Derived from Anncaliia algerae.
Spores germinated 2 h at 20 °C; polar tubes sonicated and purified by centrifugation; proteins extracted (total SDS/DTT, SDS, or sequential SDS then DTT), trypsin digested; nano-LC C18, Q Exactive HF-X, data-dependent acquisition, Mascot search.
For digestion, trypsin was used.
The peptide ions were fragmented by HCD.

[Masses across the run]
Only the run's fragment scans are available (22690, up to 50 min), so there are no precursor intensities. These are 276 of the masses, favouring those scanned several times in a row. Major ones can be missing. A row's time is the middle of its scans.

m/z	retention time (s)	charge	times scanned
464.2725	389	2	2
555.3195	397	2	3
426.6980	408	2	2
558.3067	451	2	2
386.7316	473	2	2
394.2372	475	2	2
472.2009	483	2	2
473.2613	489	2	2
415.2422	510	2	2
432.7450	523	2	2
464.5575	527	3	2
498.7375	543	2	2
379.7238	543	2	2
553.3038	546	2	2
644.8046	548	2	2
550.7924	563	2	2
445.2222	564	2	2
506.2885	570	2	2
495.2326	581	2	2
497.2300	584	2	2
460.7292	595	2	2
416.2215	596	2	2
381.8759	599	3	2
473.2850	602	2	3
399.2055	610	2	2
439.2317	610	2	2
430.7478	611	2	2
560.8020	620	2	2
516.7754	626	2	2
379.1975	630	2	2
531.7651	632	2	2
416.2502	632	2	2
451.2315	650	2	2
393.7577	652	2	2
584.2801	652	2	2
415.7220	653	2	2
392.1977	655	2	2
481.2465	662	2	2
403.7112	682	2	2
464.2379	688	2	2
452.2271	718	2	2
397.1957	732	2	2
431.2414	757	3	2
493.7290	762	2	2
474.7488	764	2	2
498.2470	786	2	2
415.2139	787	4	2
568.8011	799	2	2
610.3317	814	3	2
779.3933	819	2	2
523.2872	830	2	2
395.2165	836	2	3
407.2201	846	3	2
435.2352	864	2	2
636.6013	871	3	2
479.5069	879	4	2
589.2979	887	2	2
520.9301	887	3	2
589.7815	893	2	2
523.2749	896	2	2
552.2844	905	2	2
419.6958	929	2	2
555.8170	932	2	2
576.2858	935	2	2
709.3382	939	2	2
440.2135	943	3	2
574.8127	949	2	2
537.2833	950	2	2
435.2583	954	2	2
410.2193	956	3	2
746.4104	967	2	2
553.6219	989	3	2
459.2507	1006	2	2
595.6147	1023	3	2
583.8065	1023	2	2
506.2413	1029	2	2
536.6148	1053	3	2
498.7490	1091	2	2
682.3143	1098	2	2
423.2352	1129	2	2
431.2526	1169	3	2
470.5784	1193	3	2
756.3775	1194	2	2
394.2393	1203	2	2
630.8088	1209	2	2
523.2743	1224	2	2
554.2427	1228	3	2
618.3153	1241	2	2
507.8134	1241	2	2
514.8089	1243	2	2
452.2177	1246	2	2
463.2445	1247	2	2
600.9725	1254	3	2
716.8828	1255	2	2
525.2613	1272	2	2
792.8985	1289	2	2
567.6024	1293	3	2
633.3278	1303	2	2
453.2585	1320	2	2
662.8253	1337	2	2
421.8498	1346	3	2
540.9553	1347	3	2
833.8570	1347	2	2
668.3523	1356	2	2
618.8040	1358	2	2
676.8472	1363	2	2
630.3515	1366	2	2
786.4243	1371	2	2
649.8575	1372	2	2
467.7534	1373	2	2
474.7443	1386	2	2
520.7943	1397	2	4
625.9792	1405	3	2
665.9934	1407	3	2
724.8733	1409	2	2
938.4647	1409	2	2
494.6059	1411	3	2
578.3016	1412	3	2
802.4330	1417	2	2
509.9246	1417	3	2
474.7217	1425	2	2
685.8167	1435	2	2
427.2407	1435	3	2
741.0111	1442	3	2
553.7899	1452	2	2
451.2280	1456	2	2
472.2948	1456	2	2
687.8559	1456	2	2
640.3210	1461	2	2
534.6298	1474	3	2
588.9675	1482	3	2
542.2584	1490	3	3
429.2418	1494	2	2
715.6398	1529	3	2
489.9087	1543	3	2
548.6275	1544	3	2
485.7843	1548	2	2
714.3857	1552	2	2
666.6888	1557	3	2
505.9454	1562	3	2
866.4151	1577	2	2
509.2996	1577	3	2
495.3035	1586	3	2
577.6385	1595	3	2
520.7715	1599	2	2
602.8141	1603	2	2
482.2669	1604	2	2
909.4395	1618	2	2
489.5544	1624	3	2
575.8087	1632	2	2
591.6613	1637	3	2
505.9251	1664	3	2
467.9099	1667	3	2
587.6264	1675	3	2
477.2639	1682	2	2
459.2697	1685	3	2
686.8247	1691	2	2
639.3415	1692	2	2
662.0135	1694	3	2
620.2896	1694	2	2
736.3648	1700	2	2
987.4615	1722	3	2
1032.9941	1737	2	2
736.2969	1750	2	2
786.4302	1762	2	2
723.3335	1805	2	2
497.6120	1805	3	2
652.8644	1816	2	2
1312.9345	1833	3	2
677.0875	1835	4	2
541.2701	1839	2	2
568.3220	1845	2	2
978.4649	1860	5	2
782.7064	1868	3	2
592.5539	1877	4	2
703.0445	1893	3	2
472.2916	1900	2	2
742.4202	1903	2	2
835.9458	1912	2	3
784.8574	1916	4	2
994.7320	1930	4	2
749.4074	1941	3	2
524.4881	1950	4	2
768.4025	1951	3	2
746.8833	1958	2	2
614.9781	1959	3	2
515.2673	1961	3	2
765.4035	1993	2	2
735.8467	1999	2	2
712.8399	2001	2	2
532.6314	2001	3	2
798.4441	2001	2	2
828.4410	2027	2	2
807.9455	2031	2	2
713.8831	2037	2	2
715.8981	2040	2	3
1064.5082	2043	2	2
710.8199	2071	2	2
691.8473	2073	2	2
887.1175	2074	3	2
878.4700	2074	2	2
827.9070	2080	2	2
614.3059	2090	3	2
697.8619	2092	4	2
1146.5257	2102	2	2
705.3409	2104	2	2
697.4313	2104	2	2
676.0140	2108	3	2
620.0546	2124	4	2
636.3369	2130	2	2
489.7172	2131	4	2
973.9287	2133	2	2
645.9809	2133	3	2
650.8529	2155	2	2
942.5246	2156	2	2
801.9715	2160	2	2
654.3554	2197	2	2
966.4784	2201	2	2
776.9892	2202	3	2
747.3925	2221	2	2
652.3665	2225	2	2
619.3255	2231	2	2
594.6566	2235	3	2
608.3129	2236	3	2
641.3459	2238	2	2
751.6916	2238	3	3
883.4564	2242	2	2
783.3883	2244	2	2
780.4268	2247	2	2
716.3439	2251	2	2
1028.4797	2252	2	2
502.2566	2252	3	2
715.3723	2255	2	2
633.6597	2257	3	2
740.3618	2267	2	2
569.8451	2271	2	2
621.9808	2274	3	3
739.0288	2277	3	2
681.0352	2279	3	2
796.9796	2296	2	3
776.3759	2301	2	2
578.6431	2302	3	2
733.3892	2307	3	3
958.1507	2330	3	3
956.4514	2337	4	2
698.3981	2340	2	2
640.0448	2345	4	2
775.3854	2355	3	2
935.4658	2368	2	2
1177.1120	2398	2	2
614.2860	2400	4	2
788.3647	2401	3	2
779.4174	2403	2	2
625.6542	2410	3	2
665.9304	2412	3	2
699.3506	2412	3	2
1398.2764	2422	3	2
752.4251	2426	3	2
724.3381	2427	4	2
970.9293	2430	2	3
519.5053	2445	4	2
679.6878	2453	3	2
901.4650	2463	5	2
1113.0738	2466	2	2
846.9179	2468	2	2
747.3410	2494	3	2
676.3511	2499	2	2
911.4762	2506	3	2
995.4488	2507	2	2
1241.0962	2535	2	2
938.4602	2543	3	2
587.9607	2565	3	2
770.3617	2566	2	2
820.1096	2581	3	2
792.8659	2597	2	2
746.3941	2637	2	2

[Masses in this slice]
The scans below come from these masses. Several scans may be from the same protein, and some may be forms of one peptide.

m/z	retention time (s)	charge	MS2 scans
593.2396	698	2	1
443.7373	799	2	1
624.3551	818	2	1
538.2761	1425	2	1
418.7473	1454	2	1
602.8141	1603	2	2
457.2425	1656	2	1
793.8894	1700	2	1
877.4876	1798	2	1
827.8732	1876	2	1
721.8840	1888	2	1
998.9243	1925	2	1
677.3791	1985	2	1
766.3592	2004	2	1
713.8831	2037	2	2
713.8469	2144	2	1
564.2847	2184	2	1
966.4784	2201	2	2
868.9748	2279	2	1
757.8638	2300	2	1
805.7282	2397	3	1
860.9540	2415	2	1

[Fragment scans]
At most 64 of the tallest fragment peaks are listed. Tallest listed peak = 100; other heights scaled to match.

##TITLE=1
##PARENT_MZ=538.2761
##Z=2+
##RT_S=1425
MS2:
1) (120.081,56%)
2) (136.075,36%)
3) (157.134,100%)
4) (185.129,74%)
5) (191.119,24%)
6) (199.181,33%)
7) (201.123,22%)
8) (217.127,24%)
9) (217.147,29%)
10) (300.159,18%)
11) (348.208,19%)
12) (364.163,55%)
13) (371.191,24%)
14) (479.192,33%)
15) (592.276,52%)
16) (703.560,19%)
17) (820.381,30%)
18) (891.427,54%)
Possible peptides:
* LAADILDC(cam)GK: 0.99
Ion assignments: 157.134 is a2; 185.129 is b2; 364.163 is y3; 371.191 is b4; 479.192 is y4; 592.276 is y5; 820.381 is y7; 891.427 is y8

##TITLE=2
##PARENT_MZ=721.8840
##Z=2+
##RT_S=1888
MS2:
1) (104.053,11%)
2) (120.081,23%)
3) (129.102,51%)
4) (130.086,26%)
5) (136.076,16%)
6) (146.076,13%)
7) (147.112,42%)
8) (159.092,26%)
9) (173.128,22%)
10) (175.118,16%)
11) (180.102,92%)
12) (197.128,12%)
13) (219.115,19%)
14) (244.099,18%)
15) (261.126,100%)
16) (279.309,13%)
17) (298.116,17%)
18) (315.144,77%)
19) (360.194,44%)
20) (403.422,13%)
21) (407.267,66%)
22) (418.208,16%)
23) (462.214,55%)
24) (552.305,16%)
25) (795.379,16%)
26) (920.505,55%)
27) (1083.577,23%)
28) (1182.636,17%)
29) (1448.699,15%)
Possible peptides:
* IM(ox)VYPSALLEYK: 0.90
Ion assignments: 104.053 is immonium M; 129.102 is y1-H2O; 130.086 is y1-NH3; 136.076 is immonium Y; 147.112 is y1; 197.128 is b2-CH4SO; 261.126 is b2; 360.194 is b3; 552.305 is y4; 920.505 is y8; 1083.577 is y9; 1182.636 is y10

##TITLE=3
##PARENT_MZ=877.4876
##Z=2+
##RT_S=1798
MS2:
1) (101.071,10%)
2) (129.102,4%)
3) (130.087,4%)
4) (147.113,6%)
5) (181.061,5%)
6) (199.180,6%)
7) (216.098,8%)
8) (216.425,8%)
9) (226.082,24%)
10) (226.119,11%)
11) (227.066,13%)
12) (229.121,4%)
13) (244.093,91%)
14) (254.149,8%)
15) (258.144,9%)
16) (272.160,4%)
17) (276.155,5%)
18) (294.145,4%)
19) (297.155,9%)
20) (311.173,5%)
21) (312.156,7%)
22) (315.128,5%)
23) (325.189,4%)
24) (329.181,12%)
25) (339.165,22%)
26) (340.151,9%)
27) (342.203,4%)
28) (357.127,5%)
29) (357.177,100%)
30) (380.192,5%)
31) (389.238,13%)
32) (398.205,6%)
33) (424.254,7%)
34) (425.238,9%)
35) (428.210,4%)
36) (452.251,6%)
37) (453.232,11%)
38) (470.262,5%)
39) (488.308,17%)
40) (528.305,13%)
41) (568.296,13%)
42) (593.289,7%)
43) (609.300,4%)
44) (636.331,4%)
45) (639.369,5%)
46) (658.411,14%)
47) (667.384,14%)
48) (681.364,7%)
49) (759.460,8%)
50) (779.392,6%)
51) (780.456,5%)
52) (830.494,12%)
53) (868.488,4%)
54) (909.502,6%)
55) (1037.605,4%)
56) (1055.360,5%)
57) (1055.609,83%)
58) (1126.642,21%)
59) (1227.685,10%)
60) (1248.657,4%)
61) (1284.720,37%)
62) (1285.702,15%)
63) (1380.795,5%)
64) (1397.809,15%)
Possible peptides:
* QDIIGTAPQATGIVLEK: 0.99
Ion assignments: 101.071 is a1; 129.102 is y1-H2O; 130.087 is y1-NH3; 147.113 is y1; 216.098 is a2; 226.082 is b2-H2O; 226.119 is int(PQ); 227.066 is b2-NH3; 244.093 is b2; 254.149 is int(IGT-H2O); 258.144 is y2-H2O; 272.160 is int(IGT); 276.155 is y2; 297.155 is int(APQ); 329.181 is a3; 339.165 is b3-H2O; 340.151 is b3-NH3; 342.203 is int(DII); 357.177 is b3; 389.238 is y3; 398.205 is int(TAPQ); 452.251 is b4-H2O; 453.232 is b4-NH3; 470.262 is b4; 488.308 is y4; 528.305 is y10(2+); 658.411 is y6; 681.364 is b7-H2O; 759.460 is y7; 779.392 is b8-NH3; 830.494 is y8; 868.488 is prec-H2O(2+); 1037.605 is y10-H2O; 1055.609 is y10; 1126.642 is y11; 1227.685 is y12; 1248.657 is b13-H2O; 1284.720 is y13; 1397.809 is y14

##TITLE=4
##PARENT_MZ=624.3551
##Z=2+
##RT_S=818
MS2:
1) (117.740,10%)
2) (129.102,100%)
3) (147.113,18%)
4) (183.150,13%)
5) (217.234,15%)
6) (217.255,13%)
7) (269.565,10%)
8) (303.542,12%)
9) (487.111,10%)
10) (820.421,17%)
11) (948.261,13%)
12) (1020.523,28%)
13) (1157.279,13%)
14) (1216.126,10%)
Possible peptides:
* KVTVIC(cam)AESIK: 0.90
Ion assignments: 129.102 is y1-H2O; 147.113 is y1; 820.421 is y7; 1020.523 is y9

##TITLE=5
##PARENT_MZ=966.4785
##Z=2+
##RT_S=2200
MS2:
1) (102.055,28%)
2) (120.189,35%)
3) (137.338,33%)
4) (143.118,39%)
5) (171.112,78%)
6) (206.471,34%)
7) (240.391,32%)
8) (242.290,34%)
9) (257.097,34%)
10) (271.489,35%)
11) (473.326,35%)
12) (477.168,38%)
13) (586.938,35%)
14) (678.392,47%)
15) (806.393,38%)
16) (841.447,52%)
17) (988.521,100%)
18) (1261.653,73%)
Possible peptides:
* AVEENQSSVFYYLINR: 0.90
Ion assignments: 102.055 is immonium E; 143.118 is a2; 171.112 is b2; 678.392 is y5; 841.447 is y6; 988.521 is y7; 1261.653 is y10

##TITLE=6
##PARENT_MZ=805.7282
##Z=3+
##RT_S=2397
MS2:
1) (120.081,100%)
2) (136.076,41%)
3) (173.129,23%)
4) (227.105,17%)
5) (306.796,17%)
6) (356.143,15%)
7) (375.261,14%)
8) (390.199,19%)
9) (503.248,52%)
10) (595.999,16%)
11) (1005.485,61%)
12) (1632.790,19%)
Possible peptides:
* GATALSNLTVYDGFPEEFINEK: 0.60
* anything else: 0.40
Ion assignments: 120.081 is immonium F; 136.076 is immonium Y; 356.143 is int(PEE); 390.199 is y3; 503.248 is y8(2+); 1005.485 is y8

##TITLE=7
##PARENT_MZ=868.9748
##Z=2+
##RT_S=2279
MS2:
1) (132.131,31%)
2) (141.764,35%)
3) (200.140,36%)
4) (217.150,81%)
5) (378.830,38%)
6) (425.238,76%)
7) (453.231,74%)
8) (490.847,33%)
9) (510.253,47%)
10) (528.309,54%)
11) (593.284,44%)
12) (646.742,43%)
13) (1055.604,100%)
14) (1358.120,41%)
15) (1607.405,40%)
Against scan 3, the neutral mass is about 17.03 Da lighter. Recurring here: that scan's y10 and y10(2+). Moved by the same mass: scan 3's b4 to 453.231.
Possible peptides:
* (pyro)-QDIIGTAPQATGIVLEK: 0.60
* anything else: 0.40
Ion assignments: 425.238 is a4; 453.231 is b4; 510.253 is b5; 528.309 is y10(2+); 593.284 is b6-H2O; 1055.604 is y10

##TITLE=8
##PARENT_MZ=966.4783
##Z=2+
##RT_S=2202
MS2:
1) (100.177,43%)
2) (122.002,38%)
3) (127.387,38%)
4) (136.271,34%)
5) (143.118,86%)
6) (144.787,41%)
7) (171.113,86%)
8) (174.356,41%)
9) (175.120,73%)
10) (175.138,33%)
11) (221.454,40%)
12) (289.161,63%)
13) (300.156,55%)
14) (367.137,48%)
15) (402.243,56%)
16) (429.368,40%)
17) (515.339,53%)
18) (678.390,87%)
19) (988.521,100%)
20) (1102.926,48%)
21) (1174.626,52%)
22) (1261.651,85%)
Same precursor as scan 5 and at about the same time. The peaks in common include that scan's b2, y5, y7 and y10.
Possible peptides:
* AVEENQSSVFYYLINR: 0.99
Ion assignments: 143.118 is a2; 171.113 is b2; 175.120 is y1; 289.161 is y2; 300.156 is b3; 402.243 is y3; 515.339 is y4; 678.390 is y5; 988.521 is y7; 1174.626 is y9; 1261.651 is y10

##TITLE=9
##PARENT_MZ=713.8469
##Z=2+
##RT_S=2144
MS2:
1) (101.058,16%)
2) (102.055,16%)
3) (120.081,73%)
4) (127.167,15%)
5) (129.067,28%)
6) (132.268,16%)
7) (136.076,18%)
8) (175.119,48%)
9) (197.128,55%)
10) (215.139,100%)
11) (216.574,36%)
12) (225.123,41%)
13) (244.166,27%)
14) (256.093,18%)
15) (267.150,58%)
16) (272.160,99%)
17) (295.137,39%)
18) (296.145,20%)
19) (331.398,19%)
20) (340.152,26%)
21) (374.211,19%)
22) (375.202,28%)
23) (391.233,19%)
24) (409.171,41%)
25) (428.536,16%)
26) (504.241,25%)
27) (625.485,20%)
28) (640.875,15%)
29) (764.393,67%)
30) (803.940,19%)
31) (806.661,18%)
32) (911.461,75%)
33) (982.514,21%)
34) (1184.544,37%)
Possible peptides:
* EIDSAFFLEAER: 0.99
Ion assignments: 102.055 is a1; 120.081 is immonium F; 175.119 is y1; 215.139 is a2; 225.123 is b2-H2O; 340.152 is b3-H2O; 375.202 is y3; 504.241 is y4; 764.393 is y6; 911.461 is y7; 982.514 is y8; 1184.544 is y10

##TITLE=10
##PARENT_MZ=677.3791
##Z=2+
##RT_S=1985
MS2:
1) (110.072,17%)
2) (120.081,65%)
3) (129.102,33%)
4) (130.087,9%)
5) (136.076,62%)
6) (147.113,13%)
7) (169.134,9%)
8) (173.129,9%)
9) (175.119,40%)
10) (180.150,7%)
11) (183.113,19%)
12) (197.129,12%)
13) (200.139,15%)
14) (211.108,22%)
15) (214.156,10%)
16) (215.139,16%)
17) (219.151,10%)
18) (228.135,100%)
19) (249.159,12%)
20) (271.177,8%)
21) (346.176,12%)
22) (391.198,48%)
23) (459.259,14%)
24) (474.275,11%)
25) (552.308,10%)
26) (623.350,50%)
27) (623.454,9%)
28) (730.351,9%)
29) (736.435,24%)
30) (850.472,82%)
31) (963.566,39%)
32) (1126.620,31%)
Possible peptides:
* LNYLNIAYTLR: 0.99
Ion assignments: 136.076 is immonium Y; 175.119 is y1; 197.129 is int(TL-H2O); 200.139 is a2; 211.108 is b2-NH3; 215.139 is int(TL); 228.135 is b2; 271.177 is y2-NH3; 391.198 is b3; 552.308 is y4; 623.350 is y5; 736.435 is y6; 850.472 is y7; 963.566 is y8; 1126.620 is y9

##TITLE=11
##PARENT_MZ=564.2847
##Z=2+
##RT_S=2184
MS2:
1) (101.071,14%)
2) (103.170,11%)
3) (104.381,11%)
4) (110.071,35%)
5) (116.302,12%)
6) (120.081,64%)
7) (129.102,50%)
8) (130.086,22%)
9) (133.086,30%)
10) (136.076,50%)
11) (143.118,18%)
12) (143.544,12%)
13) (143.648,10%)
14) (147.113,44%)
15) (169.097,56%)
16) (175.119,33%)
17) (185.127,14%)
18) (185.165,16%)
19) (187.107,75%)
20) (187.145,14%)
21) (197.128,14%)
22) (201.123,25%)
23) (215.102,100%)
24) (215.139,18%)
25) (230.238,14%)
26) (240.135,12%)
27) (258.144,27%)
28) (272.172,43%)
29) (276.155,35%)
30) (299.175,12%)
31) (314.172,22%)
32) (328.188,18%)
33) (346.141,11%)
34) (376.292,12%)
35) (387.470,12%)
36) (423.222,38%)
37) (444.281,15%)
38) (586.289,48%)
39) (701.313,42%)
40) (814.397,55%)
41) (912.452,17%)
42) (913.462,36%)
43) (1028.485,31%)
Possible peptides:
* VDVLDYFEK: 0.99
Ion assignments: 120.081 is immonium F; 129.102 is y1-H2O; 130.086 is y1-NH3; 136.076 is immonium Y; 147.113 is y1; 187.107 is a2; 215.102 is b2; 258.144 is y2-H2O; 276.155 is y2; 314.172 is b3; 328.188 is int(DVL); 423.222 is y3; 586.289 is y4; 701.313 is y5; 814.397 is y6; 913.462 is y7; 1028.485 is y8

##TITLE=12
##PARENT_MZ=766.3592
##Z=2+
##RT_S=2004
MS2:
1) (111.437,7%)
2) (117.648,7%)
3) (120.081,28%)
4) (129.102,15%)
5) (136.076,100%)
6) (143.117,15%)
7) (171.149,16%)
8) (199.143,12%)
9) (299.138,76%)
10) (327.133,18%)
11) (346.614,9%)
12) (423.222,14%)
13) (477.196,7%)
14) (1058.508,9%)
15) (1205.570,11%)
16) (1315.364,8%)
Possible peptides:
* YYFSNSSFLFEK: 0.90
Ion assignments: 120.081 is immonium F; 129.102 is y1-H2O; 136.076 is immonium Y; 299.138 is a2; 327.133 is b2; 423.222 is y3; 1058.508 is y9; 1205.570 is y10

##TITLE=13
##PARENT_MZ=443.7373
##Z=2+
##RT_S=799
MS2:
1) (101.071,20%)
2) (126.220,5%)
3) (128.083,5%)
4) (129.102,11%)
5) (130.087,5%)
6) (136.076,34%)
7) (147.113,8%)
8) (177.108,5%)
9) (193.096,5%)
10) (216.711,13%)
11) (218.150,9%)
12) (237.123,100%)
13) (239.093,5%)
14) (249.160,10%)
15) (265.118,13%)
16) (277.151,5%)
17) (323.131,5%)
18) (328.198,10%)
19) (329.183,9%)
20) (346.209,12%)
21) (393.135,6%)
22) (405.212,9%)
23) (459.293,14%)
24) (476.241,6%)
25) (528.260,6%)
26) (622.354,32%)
Possible peptides:
* TYYLQAK: 0.99
Ion assignments: 101.071 is immonium Q; 129.102 is y1-H2O; 130.087 is y1-NH3; 136.076 is immonium Y; 147.113 is y1; 218.150 is y2; 237.123 is a2; 265.118 is b2; 328.198 is y3-H2O; 329.183 is y3-NH3; 346.209 is y3; 405.212 is int(YLQ); 459.293 is y4; 622.354 is y5

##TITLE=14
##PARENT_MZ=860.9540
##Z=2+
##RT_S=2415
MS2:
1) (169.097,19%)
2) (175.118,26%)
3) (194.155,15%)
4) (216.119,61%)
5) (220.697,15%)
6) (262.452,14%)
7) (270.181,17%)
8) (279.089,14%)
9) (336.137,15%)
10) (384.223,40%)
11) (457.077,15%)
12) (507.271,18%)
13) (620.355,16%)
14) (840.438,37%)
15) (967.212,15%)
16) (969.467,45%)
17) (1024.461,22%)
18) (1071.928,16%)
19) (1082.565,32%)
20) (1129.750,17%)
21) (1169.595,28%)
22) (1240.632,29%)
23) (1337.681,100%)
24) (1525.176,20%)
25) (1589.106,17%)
Possible peptides:
* VGINPASLEGYLNAFR: 0.99
Ion assignments: 169.097 is int(PA); 175.118 is y1; 270.181 is b3; 384.223 is b4; 507.271 is y4; 620.355 is y5; 840.438 is y7; 969.467 is y8; 1082.565 is y9; 1169.595 is y10; 1240.632 is y11; 1337.681 is y12

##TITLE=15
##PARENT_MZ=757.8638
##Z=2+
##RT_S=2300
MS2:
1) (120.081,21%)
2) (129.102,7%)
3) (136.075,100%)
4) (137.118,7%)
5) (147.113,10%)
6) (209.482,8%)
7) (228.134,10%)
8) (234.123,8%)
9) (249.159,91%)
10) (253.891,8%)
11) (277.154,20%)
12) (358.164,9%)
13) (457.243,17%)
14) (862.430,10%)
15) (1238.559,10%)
Possible peptides:
* YINFDELYYFK: 0.90
Ion assignments: 120.081 is immonium F; 129.102 is y1-H2O; 136.075 is immonium Y; 147.113 is y1; 228.134 is int(IN); 249.159 is a2; 277.154 is b2; 457.243 is y3; 862.430 is y6; 1238.559 is y9

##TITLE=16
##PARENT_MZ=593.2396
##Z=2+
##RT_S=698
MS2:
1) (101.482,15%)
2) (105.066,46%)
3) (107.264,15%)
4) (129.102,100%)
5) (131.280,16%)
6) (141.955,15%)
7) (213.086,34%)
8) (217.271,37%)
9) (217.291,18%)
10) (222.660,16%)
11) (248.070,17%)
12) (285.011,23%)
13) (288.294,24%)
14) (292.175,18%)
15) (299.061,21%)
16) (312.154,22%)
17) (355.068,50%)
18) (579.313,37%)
Possible peptides:
* SC(cam)EDDPTFSK: 0.60
* anything else: 0.40
Ion assignments: 129.102 is y1-H2O; 248.070 is b2; 579.313 is y5

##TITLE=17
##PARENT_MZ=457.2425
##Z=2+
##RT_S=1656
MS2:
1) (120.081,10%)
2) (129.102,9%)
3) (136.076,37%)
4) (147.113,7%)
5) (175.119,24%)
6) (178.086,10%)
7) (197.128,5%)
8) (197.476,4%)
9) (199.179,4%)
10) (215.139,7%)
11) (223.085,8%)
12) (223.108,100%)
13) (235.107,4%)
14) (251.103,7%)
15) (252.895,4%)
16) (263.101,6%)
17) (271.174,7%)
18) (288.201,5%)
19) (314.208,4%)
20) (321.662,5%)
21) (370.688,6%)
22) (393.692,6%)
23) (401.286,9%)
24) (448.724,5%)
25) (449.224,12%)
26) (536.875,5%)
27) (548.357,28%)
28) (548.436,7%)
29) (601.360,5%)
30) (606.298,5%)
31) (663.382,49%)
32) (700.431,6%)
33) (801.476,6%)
Possible peptides:
* SYDFILR: 0.98
Ion assignments: 120.081 is immonium F; 136.076 is immonium Y; 175.119 is y1; 223.108 is a2; 235.107 is int(DF-CO); 251.103 is b2; 263.101 is int(DF); 271.174 is y2-NH3; 288.201 is y2; 401.286 is y3; 548.357 is y4; 663.382 is y5

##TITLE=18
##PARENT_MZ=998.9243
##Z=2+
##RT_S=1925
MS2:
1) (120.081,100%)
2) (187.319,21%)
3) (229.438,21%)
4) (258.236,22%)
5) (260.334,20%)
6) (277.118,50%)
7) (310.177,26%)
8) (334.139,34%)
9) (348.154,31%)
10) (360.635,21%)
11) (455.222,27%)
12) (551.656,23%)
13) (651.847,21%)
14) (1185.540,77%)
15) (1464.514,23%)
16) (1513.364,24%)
Possible peptides:
* DAFEAYDPDQTGYVDYK: 0.60
* anything else: 0.40
Ion assignments: 120.081 is immonium F; 277.118 is int(FE); 310.177 is y2; 334.139 is b3; 348.154 is int(AFE); 1185.540 is y10

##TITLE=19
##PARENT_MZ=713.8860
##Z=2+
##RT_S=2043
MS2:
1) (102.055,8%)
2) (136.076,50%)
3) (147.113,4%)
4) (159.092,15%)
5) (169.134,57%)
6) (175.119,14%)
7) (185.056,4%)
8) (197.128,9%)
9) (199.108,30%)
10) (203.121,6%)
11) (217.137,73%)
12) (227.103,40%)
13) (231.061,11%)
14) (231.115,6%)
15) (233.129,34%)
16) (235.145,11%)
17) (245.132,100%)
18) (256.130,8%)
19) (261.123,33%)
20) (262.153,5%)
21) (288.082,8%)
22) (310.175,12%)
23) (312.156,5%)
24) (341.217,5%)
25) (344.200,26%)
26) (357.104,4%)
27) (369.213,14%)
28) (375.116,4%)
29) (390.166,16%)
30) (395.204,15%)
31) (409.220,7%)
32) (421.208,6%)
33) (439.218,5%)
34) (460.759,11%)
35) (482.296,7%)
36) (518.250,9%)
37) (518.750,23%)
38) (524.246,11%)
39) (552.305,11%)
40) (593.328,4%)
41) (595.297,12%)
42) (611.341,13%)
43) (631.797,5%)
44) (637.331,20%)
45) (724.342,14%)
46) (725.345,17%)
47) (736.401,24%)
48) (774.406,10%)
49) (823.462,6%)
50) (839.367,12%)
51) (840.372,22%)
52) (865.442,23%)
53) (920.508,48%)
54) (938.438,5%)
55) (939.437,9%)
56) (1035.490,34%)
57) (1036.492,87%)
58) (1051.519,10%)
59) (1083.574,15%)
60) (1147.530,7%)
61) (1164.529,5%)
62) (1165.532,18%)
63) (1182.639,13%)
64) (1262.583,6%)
Relative to scan 2, this peptide measures about 16.00 Da lighter. The peaks in common include scan 2's y1, y4, y8, y9 and y10. Shifted by that mass: scan 2's b2 to 245.132, b3 to 344.200.
Possible peptides:
* IMVYPSALLEYK: 0.99
Ion assignments: 102.055 is immonium E; 136.076 is immonium Y; 147.113 is y1; 217.137 is a2; 245.132 is b2; 256.130 is int(PSA); 310.175 is y2; 344.200 is b3; 369.213 is int(PSAL); 421.208 is y3-H2O; 439.218 is y3; 460.759 is y8(2+); 482.296 is int(PSALL); 552.305 is y4; 611.341 is int(PSALLE); 823.462 is y7; 920.508 is y8; 1083.574 is y9; 1182.639 is y10
Likely also present: YPEPVDEWFSR/2 at m/z 712.83, with 175.119 is y1; 261.123 is b2; 262.153 is y2; 390.166 is b3; 409.220 is y3; 595.297 is y4; 724.342 is y5; 839.367 is y6; 938.438 is y7; 1035.490 is y8; 1164.529 is y9

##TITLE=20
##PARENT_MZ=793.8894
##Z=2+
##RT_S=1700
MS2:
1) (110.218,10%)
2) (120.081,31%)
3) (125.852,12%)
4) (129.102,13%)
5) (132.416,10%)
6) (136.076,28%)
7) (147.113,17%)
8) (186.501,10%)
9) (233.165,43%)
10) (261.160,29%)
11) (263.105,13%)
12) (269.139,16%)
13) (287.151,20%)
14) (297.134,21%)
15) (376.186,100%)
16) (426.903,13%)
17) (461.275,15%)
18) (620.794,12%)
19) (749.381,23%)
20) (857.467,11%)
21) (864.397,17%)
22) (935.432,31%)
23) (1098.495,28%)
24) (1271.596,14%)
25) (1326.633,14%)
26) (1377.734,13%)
Possible peptides:
* IFDLYADSSNNTVK: 0.99
Ion assignments: 120.081 is immonium F; 129.102 is y1-H2O; 136.076 is immonium Y; 147.113 is y1; 233.165 is a2; 261.160 is b2; 263.105 is int(FD); 376.186 is b3; 461.275 is y4; 749.381 is y7; 864.397 is y8; 935.432 is y9; 1098.495 is y10; 1326.633 is y12

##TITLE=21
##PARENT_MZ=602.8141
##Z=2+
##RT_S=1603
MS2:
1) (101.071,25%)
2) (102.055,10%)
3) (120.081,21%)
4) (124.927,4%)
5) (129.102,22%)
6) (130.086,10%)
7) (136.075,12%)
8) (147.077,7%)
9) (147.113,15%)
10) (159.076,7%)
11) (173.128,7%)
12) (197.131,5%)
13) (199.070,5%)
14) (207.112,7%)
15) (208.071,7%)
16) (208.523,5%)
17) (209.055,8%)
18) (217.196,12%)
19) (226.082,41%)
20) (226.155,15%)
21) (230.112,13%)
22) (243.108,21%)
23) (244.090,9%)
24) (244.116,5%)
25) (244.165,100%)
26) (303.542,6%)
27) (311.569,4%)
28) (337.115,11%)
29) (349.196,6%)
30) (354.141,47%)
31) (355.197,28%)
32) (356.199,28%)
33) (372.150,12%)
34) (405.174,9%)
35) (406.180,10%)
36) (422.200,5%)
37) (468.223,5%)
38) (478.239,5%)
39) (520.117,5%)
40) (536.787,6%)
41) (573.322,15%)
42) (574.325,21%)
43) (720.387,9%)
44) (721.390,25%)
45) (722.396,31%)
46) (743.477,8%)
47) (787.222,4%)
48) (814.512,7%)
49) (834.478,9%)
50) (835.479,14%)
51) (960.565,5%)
Possible peptides:
* ENQLFSIEPK: 0.99
Ion assignments: 101.071 is immonium Q; 102.055 is a1; 120.081 is immonium F; 129.102 is y1-H2O; 130.086 is y1-NH3; 147.113 is y1; 226.082 is b2-H2O; 226.155 is y2-H2O; 243.108 is int(NQ); 244.090 is b2; 244.165 is y2; 354.141 is b3-H2O; 355.197 is y3-H2O; 372.150 is b3; 573.322 is y5; 720.387 is y6

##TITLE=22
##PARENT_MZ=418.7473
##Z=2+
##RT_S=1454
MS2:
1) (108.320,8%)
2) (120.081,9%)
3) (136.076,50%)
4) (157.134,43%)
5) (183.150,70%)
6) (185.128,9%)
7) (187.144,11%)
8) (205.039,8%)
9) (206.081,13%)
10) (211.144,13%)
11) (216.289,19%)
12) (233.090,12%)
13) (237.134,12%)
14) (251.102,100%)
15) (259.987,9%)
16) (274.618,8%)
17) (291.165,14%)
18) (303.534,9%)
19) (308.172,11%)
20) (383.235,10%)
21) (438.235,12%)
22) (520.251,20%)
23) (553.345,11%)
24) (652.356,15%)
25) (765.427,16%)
Possible peptides:
* ALTLFGSK: 0.65
* anything else: 0.35
Ion assignments: 120.081 is immonium F; 157.134 is a2; 185.128 is b2; 291.165 is y3; 383.235 is y7(2+); 438.235 is y4; 652.356 is y6

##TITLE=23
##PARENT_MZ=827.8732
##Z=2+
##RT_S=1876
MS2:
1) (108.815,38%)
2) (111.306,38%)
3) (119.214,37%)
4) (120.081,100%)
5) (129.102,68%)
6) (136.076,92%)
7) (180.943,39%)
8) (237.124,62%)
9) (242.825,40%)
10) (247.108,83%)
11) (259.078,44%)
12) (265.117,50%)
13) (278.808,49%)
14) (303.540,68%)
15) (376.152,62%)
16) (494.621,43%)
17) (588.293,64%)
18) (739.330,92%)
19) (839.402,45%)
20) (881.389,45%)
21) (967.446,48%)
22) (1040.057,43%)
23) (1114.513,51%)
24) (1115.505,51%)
Possible peptides:
* YTEFFEVSAYENR: 0.90
Ion assignments: 120.081 is immonium F; 136.076 is immonium Y; 237.124 is a2; 247.108 is b2-H2O; 265.117 is b2; 376.152 is b3-H2O; 739.330 is y6; 967.446 is y8; 1114.513 is y9

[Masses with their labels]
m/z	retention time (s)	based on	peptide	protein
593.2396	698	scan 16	SC(cam)EDDPTFSK (uncertain)	aspartate--tRNA ligase (A0A059F3N5), if the peptide is right
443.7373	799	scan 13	TYYLQAK	Large ribosomal subunit protein eL19 domain-containing protein (A0A059EW13)
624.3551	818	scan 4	KVTVIC(cam)AESIK	Ribosomal protein L13 (A0A059F2R5)
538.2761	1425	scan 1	LAADILDC(cam)GK	Large ribosomal subunit protein eL19 domain-containing protein (A0A059EW13)
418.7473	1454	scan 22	ALTLFGSK (uncertain)	Nucleoporin Nup133/Nup155-like N-terminal domain-containing protein (A0A059F018), if the peptide is right
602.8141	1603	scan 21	ENQLFSIEPK	Uncharacterized protein (A0A059F3G4)
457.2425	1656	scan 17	SYDFILR	aspartate--tRNA ligase (A0A059F3N5)
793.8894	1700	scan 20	IFDLYADSSNNTVK	EF-hand domain-containing protein (A0A059F3W7)
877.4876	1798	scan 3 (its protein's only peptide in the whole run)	QDIIGTAPQATGIVLEK	Uncharacterized protein (A0A059F3A5) (rests on one peptide)
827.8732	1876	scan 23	YTEFFEVSAYENR	Nucleoporin Nup133/Nup155-like N-terminal domain-containing protein (A0A059F018)
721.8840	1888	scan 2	IM(ox)VYPSALLEYK	Ribosomal protein L13 (A0A059F2R5)
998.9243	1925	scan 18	DAFEAYDPDQTGYVDYK (uncertain)	EF-hand domain-containing protein (A0A059F3W7), if the peptide is right
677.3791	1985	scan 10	LNYLNIAYTLR	Nucleoporin Nup133/Nup155-like N-terminal domain-containing protein (A0A059F018)
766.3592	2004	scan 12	YYFSNSSFLFEK	Nucleoporin Nup133/Nup155-like N-terminal domain-containing protein (A0A059F018)
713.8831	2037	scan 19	IMVYPSALLEYK	Ribosomal protein L13 (A0A059F2R5)
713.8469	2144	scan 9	EIDSAFFLEAER	Nucleoporin Nup133/Nup155-like N-terminal domain-containing protein (A0A059F018)
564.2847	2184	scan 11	VDVLDYFEK	Nucleoporin Nup133/Nup155-like N-terminal domain-containing protein (A0A059F018)
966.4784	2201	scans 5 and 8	AVEENQSSVFYYLINR	Nucleoporin Nup133/Nup155-like N-terminal domain-containing protein (A0A059F018)
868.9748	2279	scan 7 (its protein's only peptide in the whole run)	(pyro)-QDIIGTAPQATGIVLEK (uncertain)	Uncharacterized protein (A0A059F3A5), if the peptide is right (rests on one peptide)
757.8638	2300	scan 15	YINFDELYYFK	Nucleoporin Nup133/Nup155-like N-terminal domain-containing protein (A0A059F018)
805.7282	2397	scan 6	GATALSNLTVYDGFPEEFINEK (uncertain)	Ribosomal protein L13 (A0A059F2R5), if the peptide is right
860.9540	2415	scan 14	VGINPASLEGYLNAFR	aspartate--tRNA ligase (A0A059F3N5)

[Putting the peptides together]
- Scans 1 and 13: 2 peptides of Large ribosomal subunit protein eL19 domain-containing protein (H312_03540, A0A059EW13). These scans cover residues 10-19 and 122-128 of its 166 residues.
- Scans 2, 4 and 19: 2 peptides of Ribosomal protein L13 (H312_01295, A0A059F2R5). These scans cover residues 31-41 and 116-127 of its 190 residues. Scan 6 may belong here too.
- Scans 5, 8, 9, 10, 11, 12, 15 and 23: 7 peptides of Nucleoporin Nup133/Nup155-like N-terminal domain-containing protein (H312_01983, A0A059F018). These scans cover residues 4-16, 255-270, 275-286, 442-453, 543-553, 738-748 and 875-883 of its 925 residues. Scan 22 may belong here too.
- Scans 14 and 17: 2 peptides of aspartate--tRNA ligase (H312_00724, A0A059F3N5). These scans cover residues 44-50 and 74-89 of its 130 residues. Scan 16 may belong here too.